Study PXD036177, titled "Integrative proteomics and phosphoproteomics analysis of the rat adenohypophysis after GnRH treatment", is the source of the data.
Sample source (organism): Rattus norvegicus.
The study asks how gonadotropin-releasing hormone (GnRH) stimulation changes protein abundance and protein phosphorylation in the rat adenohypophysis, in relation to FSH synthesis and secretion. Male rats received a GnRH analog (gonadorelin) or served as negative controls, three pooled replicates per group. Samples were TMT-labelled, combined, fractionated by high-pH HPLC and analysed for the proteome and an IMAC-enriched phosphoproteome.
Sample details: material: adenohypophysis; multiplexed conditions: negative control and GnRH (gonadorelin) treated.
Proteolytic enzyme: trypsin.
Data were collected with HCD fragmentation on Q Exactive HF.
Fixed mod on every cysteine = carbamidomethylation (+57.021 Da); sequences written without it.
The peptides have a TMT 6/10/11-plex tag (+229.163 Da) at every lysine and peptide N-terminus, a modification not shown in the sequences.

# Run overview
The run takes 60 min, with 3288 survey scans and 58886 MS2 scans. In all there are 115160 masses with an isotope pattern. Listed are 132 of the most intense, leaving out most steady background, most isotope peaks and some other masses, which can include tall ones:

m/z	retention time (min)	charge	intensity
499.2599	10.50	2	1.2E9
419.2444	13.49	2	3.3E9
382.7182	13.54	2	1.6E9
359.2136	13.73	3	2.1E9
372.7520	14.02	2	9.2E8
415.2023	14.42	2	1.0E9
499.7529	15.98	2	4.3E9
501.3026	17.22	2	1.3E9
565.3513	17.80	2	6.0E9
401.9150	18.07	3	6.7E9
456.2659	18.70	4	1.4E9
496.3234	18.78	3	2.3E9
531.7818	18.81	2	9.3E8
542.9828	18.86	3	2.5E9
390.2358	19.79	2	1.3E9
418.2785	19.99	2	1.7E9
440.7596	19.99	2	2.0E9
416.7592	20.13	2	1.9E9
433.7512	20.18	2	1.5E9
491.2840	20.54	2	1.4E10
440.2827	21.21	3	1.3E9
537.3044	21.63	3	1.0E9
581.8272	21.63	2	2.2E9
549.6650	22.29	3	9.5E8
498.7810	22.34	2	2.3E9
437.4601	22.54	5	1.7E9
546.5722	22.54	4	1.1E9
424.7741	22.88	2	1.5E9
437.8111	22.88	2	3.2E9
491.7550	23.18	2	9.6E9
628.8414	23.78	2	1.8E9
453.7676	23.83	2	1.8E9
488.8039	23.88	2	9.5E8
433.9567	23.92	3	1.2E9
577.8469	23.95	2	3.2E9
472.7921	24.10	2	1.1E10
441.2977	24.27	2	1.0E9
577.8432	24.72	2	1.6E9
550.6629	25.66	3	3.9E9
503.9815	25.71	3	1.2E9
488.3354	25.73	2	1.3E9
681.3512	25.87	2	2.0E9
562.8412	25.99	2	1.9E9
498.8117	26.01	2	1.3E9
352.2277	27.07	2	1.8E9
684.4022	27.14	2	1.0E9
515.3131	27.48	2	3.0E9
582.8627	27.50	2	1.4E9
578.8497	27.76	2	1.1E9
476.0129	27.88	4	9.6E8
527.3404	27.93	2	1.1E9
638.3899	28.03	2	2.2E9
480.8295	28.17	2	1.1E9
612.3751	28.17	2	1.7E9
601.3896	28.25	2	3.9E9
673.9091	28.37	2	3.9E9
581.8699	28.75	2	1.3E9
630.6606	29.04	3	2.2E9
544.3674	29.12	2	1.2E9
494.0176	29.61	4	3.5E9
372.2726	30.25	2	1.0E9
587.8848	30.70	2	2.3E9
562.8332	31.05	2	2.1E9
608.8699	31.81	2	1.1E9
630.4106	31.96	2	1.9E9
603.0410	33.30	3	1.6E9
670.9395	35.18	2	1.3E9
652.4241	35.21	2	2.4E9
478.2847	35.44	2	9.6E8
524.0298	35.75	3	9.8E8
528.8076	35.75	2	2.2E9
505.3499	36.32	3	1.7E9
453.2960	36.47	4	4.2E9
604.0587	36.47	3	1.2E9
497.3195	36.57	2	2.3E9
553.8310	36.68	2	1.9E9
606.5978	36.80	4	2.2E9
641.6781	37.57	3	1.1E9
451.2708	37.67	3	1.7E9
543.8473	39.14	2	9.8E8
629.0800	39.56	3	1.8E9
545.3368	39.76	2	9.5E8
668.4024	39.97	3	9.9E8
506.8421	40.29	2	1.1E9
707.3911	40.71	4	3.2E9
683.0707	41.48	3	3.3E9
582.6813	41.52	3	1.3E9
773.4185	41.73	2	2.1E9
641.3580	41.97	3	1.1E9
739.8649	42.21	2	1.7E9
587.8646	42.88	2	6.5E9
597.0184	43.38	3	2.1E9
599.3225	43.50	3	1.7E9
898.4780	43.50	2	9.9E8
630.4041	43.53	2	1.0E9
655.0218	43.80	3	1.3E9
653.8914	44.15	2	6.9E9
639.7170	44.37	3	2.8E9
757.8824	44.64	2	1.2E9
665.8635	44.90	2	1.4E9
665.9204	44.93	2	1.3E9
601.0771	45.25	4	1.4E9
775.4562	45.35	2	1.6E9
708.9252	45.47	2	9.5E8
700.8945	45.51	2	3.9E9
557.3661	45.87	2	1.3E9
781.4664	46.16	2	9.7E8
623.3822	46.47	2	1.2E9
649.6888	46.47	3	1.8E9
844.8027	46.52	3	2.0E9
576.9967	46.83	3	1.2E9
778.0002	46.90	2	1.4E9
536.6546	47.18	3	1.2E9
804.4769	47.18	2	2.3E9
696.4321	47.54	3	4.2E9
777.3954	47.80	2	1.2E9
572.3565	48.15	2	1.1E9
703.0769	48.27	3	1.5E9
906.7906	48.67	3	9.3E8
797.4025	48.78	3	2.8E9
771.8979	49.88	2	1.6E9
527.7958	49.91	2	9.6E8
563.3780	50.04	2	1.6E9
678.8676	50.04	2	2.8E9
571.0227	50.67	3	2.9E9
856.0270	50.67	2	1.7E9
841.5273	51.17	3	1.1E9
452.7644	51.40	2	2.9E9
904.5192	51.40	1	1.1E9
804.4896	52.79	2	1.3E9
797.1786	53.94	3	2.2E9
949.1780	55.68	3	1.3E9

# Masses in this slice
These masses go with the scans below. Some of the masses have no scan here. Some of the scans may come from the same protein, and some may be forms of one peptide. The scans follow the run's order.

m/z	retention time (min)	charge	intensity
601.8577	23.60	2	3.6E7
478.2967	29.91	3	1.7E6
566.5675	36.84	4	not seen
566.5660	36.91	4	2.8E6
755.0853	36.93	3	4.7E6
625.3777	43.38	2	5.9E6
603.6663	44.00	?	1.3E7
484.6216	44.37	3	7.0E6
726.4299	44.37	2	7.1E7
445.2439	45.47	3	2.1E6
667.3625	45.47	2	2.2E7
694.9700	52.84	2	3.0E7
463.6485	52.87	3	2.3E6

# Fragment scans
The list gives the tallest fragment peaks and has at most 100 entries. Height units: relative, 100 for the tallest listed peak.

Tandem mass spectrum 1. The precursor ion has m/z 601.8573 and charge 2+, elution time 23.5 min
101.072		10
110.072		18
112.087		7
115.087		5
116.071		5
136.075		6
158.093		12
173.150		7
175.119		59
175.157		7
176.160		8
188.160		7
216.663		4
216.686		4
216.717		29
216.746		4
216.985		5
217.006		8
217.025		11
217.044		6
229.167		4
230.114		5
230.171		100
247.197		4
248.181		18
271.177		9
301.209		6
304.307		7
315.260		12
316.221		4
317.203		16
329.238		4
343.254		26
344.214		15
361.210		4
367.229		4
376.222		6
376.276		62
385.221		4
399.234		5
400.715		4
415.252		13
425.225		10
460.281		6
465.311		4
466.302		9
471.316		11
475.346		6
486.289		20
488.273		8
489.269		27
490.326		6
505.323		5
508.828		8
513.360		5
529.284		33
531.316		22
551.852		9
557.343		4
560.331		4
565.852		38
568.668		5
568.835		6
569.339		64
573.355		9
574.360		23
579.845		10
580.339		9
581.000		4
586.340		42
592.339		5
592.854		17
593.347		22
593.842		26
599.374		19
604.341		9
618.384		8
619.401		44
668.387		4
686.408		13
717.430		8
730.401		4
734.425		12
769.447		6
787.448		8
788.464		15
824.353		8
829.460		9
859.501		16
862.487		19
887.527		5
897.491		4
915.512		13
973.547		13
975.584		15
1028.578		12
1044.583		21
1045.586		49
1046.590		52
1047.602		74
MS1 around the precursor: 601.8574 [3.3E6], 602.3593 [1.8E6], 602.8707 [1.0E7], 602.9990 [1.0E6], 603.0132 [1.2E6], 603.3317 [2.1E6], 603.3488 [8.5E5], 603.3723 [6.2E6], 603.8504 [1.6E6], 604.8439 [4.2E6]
What each peak is:
175.119  y1+
604.341  y5+
717.430  y6+
788.464  y7+
859.501  y8+
344.214  b1+
415.252  b2+
486.289  b3+
599.374  b4+
686.408  b5+
787.448  b6+
915.512  b7+
158.093  y1-NH3+
271.177  y2-NH3+
399.234  y3-NH3+
769.447  b6-H2O+
316.221  a1+
592.854  prec-H2O++
593.347  prec-NH3++
101.072  immonium Q
112.087  immonium R-NH3
230.171  tag ion
Possible sequences:
1) NAALSTQLR (confident)
Protein: Glutamine--tRNA ligase (Qars1, Q66H61)

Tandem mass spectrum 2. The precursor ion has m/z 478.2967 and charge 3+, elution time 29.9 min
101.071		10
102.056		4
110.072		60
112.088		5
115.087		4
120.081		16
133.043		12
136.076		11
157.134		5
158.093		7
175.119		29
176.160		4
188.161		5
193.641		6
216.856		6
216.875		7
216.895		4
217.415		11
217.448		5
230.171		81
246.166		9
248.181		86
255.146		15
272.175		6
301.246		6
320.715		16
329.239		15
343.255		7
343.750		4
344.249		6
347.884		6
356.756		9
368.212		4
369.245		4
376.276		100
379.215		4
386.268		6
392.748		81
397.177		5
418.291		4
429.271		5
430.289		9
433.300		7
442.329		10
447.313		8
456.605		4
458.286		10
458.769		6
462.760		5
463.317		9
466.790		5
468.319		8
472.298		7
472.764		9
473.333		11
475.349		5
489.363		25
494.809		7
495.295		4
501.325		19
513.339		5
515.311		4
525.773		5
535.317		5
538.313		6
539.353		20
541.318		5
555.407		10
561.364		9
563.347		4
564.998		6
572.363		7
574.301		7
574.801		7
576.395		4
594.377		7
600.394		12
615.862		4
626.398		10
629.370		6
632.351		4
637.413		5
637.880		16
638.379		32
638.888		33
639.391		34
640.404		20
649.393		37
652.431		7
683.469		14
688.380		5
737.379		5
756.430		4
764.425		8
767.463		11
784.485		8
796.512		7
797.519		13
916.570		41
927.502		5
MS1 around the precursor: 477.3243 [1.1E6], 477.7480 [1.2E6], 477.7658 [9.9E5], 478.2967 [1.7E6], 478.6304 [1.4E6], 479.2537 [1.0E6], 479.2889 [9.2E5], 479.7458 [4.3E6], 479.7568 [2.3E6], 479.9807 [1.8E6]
What each peak is:
376.276  y1+
489.363  y2+
649.393  y3+
764.425  y4+
386.268  b1+
193.641  b1++
784.485  b5+
392.748  b5++
472.764  b6++
632.351  y3-NH3+
515.311  y7-H2O++
468.319  b2-NH3+
539.353  b3-NH3+
652.431  b4-NH3+
767.463  b5-NH3+
927.502  b6-NH3+
472.298  prec-H2O+++
112.088  immonium R-NH3
133.043  immonium C(cam)
230.171  tag ion
Possible sequences:
1) RVALDCIK (fairly confident)
Protein: Golgi brefeldin A resistant guanine nucleotide exchange factor 1 (Gbf1, F1M8X9)

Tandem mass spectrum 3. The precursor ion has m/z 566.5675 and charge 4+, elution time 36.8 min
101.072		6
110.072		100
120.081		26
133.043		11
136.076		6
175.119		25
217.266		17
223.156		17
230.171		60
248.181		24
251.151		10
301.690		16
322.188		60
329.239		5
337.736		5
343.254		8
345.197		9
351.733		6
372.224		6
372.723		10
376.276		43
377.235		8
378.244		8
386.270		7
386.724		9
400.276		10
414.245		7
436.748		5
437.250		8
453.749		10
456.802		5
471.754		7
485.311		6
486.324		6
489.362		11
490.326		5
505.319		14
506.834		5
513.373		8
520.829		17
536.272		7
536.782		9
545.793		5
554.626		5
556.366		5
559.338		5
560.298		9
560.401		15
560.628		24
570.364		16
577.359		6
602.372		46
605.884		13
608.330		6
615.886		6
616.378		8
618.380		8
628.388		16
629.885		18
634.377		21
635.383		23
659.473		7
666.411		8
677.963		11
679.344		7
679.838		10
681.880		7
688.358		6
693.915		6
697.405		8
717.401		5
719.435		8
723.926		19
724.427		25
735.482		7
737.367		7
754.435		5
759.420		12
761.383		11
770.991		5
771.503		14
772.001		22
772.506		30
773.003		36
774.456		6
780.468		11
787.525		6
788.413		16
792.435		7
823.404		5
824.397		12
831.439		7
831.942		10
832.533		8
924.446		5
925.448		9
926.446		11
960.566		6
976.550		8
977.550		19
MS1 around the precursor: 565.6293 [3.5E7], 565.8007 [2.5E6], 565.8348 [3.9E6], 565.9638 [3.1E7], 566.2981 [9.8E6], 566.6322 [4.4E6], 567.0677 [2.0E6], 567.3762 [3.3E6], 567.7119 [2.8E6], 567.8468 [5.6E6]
What each peak is:
376.276  y1+
505.319  y2+
602.372  y3+
301.690  y3++
717.401  y4+
681.880  y7++
329.239  b1+
400.276  b2+
628.388  b4+
788.413  b5+
629.885  b7++
693.915  b8++
831.439  b10++
101.072  immonium Q
133.043  immonium C(cam)
230.171  tag ion
831.942  b10++ iso1
Possible sequences:
1) VALDCIKQCDPEK (confident)
Protein: Golgi brefeldin A resistant guanine nucleotide exchange factor 1 (Gbf1, F1M8X9)

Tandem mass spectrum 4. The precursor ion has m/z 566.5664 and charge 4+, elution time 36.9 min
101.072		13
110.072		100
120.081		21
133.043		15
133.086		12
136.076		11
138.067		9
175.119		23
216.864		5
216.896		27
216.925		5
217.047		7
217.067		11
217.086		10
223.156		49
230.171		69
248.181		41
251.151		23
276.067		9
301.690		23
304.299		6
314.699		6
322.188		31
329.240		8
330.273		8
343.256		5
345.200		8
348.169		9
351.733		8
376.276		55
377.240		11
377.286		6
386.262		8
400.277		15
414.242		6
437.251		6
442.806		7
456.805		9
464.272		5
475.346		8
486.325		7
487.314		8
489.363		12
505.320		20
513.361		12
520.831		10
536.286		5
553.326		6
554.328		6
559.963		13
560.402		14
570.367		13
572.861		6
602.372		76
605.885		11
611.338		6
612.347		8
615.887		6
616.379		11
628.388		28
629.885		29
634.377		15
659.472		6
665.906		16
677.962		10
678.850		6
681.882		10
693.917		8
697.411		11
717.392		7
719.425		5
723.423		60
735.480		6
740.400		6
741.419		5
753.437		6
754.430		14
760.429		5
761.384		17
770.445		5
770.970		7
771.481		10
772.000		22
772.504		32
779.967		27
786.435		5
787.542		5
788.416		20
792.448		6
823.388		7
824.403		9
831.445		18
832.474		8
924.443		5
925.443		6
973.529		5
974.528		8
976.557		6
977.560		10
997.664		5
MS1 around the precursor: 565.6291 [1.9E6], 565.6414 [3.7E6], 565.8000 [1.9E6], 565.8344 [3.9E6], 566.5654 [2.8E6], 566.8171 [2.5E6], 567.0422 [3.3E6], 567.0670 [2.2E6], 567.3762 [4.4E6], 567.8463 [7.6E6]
The same precursor as scan 3 and at about the same time. Recurring here: that scan's b7++, b8++, b10++, y1+, y2+, y3+, y3++ and y7++.
What each peak is:
376.276  y1+
505.320  y2+
602.372  y3+
301.690  y3++
681.882  y7++
329.240  b1+
400.277  b2+
513.361  b3+
628.388  b4+
788.416  b5+
629.885  b7++
693.917  b8++
831.445  b10++
487.314  y2-H2O+
760.429  a5+
761.384  internal KQCD
101.072  immonium Q
133.043  immonium C(cam)
230.171  tag ion
Possible sequences:
1) VALDCIKQCDPEK (confident)
Protein: Golgi brefeldin A resistant guanine nucleotide exchange factor 1 (Gbf1, F1M8X9)

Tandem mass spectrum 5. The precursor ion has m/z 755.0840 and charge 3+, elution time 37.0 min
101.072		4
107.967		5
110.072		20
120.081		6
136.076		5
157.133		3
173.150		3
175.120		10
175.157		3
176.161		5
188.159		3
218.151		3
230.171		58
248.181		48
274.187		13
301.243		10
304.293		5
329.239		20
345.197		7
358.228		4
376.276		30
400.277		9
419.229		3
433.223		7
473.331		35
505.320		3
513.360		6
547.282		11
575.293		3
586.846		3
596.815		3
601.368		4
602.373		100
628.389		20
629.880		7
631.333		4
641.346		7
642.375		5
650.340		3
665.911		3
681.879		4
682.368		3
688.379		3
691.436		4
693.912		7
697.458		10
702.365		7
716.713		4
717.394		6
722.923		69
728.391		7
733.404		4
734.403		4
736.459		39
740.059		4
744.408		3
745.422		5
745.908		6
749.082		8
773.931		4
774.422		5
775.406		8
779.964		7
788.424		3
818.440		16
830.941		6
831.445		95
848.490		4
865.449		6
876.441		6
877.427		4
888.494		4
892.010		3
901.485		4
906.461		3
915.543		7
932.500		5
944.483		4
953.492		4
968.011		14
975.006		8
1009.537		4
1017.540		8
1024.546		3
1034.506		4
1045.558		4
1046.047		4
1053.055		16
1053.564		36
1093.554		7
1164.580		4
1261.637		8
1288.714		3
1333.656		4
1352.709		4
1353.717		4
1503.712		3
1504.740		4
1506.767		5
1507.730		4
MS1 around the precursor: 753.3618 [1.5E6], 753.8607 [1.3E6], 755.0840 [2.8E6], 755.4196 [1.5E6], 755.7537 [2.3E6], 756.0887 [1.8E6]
Same neutral mass as scan 4, in a different charge state and at about the same time. Shared peaks include scan 4's b5+, b7++, b8++, b10++, y1+, y2+, y3+ and y7++.
What each peak is:
376.276  y1+
505.320  y2+
602.373  y3+
717.394  y4+
877.427  y5+
681.879  y7++
818.440  y9++
932.500  y11++
968.011  y12++
329.239  b1+
400.277  b2+
513.360  b3+
628.389  b4+
788.424  b5+
629.880  b7++
693.912  b8++
773.931  b9++
831.445  b10++
944.483  b12++
301.243  a1+
749.082  prec-H2O+++
101.072  immonium Q
230.171  tag ion
Possible sequences:
1) VALDCIKQCDPEK (confident)
Protein: Golgi brefeldin A resistant guanine nucleotide exchange factor 1 (Gbf1, F1M8X9)

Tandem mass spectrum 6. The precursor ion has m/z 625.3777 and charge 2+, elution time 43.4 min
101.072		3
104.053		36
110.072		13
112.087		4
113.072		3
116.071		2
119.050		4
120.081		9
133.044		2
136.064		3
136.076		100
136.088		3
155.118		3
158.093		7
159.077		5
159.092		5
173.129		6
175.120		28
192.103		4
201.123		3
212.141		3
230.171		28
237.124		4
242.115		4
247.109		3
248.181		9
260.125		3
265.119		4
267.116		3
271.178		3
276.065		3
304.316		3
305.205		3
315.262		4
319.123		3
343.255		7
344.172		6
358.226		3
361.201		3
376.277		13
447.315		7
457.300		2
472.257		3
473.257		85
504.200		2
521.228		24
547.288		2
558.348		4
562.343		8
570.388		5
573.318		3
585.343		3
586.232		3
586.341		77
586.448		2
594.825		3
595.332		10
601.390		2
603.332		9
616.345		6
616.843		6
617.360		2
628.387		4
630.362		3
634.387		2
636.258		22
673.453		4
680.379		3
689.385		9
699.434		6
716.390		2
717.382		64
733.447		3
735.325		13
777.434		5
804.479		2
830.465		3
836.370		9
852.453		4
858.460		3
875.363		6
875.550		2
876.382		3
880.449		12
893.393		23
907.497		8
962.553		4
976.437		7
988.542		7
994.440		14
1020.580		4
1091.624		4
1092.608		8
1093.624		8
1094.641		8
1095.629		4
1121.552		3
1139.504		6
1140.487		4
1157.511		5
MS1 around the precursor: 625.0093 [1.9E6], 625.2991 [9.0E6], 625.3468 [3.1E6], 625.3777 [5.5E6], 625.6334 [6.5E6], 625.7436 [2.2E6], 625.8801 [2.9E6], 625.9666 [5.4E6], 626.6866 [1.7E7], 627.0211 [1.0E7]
What each peak is:
175.120  y1+
680.379  y6+
907.497  y8+
343.255  b1+
457.300  b2+
570.388  b3+
733.447  b4+
804.479  b5+
962.553  b7+
158.093  y1-NH3+
271.178  y2-NH3+
315.262  a1+
112.087  immonium R-NH3
136.076  immonium Y
230.171  tag ion
Possible sequences:
1) LNLYAASLR (confident)
Protein: Golgi brefeldin A resistant guanine nucleotide exchange factor 1 (Gbf1, F1M8X9)

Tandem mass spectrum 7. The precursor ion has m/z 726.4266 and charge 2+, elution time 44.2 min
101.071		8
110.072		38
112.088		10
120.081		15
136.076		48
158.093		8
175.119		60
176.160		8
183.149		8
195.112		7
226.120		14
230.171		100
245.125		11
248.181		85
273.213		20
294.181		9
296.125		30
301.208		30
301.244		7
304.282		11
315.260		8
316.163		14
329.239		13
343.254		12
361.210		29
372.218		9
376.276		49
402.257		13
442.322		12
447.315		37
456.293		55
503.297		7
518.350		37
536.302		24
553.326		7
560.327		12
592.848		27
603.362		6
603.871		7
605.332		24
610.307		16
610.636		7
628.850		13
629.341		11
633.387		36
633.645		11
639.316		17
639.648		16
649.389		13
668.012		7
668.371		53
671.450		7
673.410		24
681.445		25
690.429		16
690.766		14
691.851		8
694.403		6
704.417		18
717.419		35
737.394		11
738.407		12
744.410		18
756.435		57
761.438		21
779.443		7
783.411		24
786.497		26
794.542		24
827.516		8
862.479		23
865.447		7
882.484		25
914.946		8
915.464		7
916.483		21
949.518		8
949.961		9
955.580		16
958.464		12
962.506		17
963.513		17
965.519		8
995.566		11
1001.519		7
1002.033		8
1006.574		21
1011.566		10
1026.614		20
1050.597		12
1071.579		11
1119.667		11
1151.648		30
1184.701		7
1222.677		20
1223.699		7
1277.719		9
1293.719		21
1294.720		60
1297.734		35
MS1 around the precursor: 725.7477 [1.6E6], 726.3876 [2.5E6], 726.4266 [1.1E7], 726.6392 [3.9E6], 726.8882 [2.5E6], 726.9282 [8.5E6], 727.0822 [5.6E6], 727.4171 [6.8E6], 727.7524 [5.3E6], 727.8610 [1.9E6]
What each peak is:
175.119  y1+
503.297  y5+
779.443  y7+
1050.597  y10+
1151.648  y11+
301.208  b1+
402.257  b2+
560.327  b4+
673.410  b5+
786.497  b6+
1006.574  b8+
1119.667  b9+
158.093  y1-NH3+
245.125  y2-NH3+
316.163  y3-NH3+
761.438  y7-H2O+
273.213  a1+
717.419  prec-H2O++
112.088  immonium R-NH3
136.076  immonium Y
230.171  tag ion
Possible sequences:
1) ATGTLLYGLASR (confident)
Protein: Glutamine--tRNA ligase (Qars1, Q66H61)
Probably co-isolated: RQEVISELLVTEAAHVR (3+, m/z 727.08): y5+ 553.326, y7+ 783.411, y8+ 882.484, y9+ 995.566

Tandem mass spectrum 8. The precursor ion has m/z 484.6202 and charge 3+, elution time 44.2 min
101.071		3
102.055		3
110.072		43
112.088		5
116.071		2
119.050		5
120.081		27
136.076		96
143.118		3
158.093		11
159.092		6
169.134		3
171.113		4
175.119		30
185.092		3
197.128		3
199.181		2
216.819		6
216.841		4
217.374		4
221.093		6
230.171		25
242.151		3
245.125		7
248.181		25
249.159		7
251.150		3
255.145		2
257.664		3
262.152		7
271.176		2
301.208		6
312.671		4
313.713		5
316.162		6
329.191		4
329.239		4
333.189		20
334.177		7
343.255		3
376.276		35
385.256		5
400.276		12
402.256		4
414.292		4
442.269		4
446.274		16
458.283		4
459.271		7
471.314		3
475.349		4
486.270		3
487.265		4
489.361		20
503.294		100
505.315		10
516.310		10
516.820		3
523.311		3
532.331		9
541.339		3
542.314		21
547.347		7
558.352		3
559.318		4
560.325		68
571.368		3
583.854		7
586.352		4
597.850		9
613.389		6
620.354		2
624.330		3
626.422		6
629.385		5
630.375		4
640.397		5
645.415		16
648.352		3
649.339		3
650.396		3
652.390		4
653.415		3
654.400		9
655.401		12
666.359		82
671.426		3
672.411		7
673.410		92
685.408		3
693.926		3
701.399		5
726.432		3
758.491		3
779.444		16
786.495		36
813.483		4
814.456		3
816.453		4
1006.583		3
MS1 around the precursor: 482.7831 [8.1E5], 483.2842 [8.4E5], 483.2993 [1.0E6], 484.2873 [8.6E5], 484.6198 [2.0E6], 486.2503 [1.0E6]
The same neutral mass as scan 7, in a different charge state and at about the same time. Shared peaks include that scan's b2+, b4+, b5+, b6+, b8+, y1+, y5+ and y7+.
What each peak is:
175.119  y1+
262.152  y2+
333.189  y3+
446.274  y4+
503.294  y5+
666.359  y6+
779.444  y7+
301.208  b1+
402.256  b2+
560.325  b4+
673.410  b5+
786.495  b6+
1006.583  b8+
158.093  y1-NH3+
245.125  y2-NH3+
316.162  y3-NH3+
486.270  y5-NH3+
648.352  y6-H2O+
542.314  b4-H2O+
655.401  b5-H2O+
532.331  a4+
645.415  a5+
143.118  internal GL-CO
171.113  internal GL
221.093  internal YG
242.151  internal GLA
334.177  internal LYG
112.088  immonium R-NH3
136.076  immonium Y
230.171  tag ion
Possible sequences:
1) ATGTLLYGLASR (confident)
Protein: Glutamine--tRNA ligase (Qars1, Q66H61)

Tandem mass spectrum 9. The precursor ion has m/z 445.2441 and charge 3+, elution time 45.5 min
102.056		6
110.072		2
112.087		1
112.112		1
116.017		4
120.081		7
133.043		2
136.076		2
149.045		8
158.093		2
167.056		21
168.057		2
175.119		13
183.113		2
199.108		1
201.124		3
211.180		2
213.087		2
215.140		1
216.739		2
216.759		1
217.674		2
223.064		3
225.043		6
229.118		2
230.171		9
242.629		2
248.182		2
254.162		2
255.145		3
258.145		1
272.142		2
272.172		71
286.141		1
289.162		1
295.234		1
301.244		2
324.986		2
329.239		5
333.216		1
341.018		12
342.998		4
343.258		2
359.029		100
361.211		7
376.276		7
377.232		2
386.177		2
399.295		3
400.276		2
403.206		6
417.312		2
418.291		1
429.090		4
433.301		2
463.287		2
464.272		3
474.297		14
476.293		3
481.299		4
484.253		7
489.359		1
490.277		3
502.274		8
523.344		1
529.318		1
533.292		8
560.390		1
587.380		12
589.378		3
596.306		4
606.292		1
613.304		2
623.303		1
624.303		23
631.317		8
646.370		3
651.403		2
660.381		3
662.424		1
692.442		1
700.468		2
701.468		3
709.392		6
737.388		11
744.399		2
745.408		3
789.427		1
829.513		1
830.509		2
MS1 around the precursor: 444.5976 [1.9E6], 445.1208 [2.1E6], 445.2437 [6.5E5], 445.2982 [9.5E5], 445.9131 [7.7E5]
What each peak is:
175.119  y1+
272.172  y2+
484.253  y4+
242.629  y4++
464.272  b2+
624.303  b3+
737.388  b4+
158.093  y1-NH3+
254.162  y2-H2O+
255.145  y2-NH3+
606.292  b3-H2O+
596.306  a3+
709.392  a4+
112.087  immonium R-NH3
120.081  immonium F
133.043  immonium C(cam)
230.171  tag ion
Possible sequences:
1) FSCLLPDPR (confident)
Protein: Golgi brefeldin A resistant guanine nucleotide exchange factor 1 (Gbf1, F1M8X9)

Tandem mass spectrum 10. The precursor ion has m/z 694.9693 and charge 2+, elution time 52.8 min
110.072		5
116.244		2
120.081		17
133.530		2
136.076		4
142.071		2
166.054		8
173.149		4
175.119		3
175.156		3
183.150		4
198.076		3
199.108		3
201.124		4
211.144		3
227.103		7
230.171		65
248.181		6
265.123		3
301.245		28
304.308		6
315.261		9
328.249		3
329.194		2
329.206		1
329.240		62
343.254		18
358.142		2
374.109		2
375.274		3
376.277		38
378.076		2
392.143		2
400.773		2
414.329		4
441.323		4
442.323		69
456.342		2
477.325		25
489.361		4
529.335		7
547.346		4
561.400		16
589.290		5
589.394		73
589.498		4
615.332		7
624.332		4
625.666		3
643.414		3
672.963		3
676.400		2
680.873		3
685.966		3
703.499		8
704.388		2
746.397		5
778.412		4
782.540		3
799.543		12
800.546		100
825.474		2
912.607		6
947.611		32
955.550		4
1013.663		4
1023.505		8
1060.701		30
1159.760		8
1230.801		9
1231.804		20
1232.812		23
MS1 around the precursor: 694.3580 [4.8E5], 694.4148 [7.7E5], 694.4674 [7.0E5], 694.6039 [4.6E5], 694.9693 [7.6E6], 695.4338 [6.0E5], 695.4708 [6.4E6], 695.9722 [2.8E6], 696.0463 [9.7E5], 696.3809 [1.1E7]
What each peak is:
376.277  y1+
477.325  y2+
703.499  y4+
800.546  y5+
400.773  y5++
947.611  y6+
1060.701  y7+
329.240  b1+
442.323  b2+
589.394  b3+
912.607  b6+
1013.663  b7+
782.540  y5-H2O+
301.245  a1+
414.329  a2+
561.400  a3+
685.966  prec-H2O++
183.150  internal PL-CO
211.144  internal PL
120.081  immonium F
230.171  tag ion
Possible sequences:
1) VLFPLLTK (confident)
Protein: Golgi brefeldin A resistant guanine nucleotide exchange factor 1 (Gbf1, F1M8X9)

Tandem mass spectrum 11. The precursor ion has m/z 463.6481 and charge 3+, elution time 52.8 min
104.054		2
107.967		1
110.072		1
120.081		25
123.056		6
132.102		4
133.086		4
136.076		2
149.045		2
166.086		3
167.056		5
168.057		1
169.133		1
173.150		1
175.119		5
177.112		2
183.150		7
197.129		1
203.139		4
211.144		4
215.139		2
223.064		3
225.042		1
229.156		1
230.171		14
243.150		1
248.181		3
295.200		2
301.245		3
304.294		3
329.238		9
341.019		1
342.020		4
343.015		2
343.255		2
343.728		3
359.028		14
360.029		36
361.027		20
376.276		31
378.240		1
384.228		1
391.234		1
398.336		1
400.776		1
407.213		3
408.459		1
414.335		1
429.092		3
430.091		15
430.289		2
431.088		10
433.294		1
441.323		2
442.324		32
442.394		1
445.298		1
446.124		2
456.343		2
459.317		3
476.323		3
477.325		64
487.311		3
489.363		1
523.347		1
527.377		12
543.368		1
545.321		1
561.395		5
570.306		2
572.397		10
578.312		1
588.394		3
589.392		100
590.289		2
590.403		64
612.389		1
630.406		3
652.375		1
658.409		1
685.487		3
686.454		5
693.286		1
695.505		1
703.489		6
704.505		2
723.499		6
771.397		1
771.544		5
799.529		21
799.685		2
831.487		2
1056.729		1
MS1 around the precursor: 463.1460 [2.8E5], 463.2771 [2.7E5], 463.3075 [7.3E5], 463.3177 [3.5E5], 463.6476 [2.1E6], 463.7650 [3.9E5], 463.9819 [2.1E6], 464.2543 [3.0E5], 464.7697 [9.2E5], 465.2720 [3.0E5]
Same neutral mass as scan 10, in a different charge state and at about the same time. Recurring here: scan 10's b1+, b2+, b3+, y1+, y2+, y4+ and y5++.
What each peak is:
376.276  y1+
477.325  y2+
590.403  y3+
703.489  y4+
400.776  y5++
329.238  b1+
442.324  b2+
589.392  b3+
799.529  b5+
459.317  y2-H2O+
572.397  y3-H2O+
685.487  y4-H2O+
301.245  a1+
561.395  a3+
183.150  internal PL-CO
197.129  internal LT-H2O
211.144  internal PL
215.139  internal LT
120.081  immonium F
230.171  tag ion
Possible sequences:
1) VLFPLLTK (confident)
Protein: Golgi brefeldin A resistant guanine nucleotide exchange factor 1 (Gbf1, F1M8X9)

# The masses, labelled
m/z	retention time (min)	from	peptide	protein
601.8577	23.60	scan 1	NAALSTQLR	Qars1
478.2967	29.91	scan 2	RVALDCIK	Gbf1
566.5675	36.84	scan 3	VALDCIKQCDPEK	Gbf1
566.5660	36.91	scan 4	VALDCIKQCDPEK	Gbf1
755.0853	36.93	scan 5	VALDCIKQCDPEK	Gbf1
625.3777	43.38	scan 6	LNLYAASLR	Gbf1
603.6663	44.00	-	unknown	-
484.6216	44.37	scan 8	ATGTLLYGLASR	Qars1
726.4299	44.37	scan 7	ATGTLLYGLASR	Qars1
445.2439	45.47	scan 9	FSCLLPDPR	Gbf1
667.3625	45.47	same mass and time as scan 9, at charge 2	FSCLLPDPR	Gbf1
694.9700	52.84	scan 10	VLFPLLTK	Gbf1
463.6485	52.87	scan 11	VLFPLLTK	Gbf1

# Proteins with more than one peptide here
- Scans 1, 7 and 8: 2 peptides of Glutamine--tRNA ligase (Qars1, Q66H61). These scans cover residues 26-34 and 51-62 of its 775 residues.
- Scans 2, 3, 4, 5, 6, 9, 10 and 11: 5 peptides of Golgi brefeldin A resistant guanine nucleotide exchange factor 1 (Gbf1, F1M8X9). These scans cover residues 471-479, 684-692, 1106-1119 and 1595-1602 of its 1862 residues.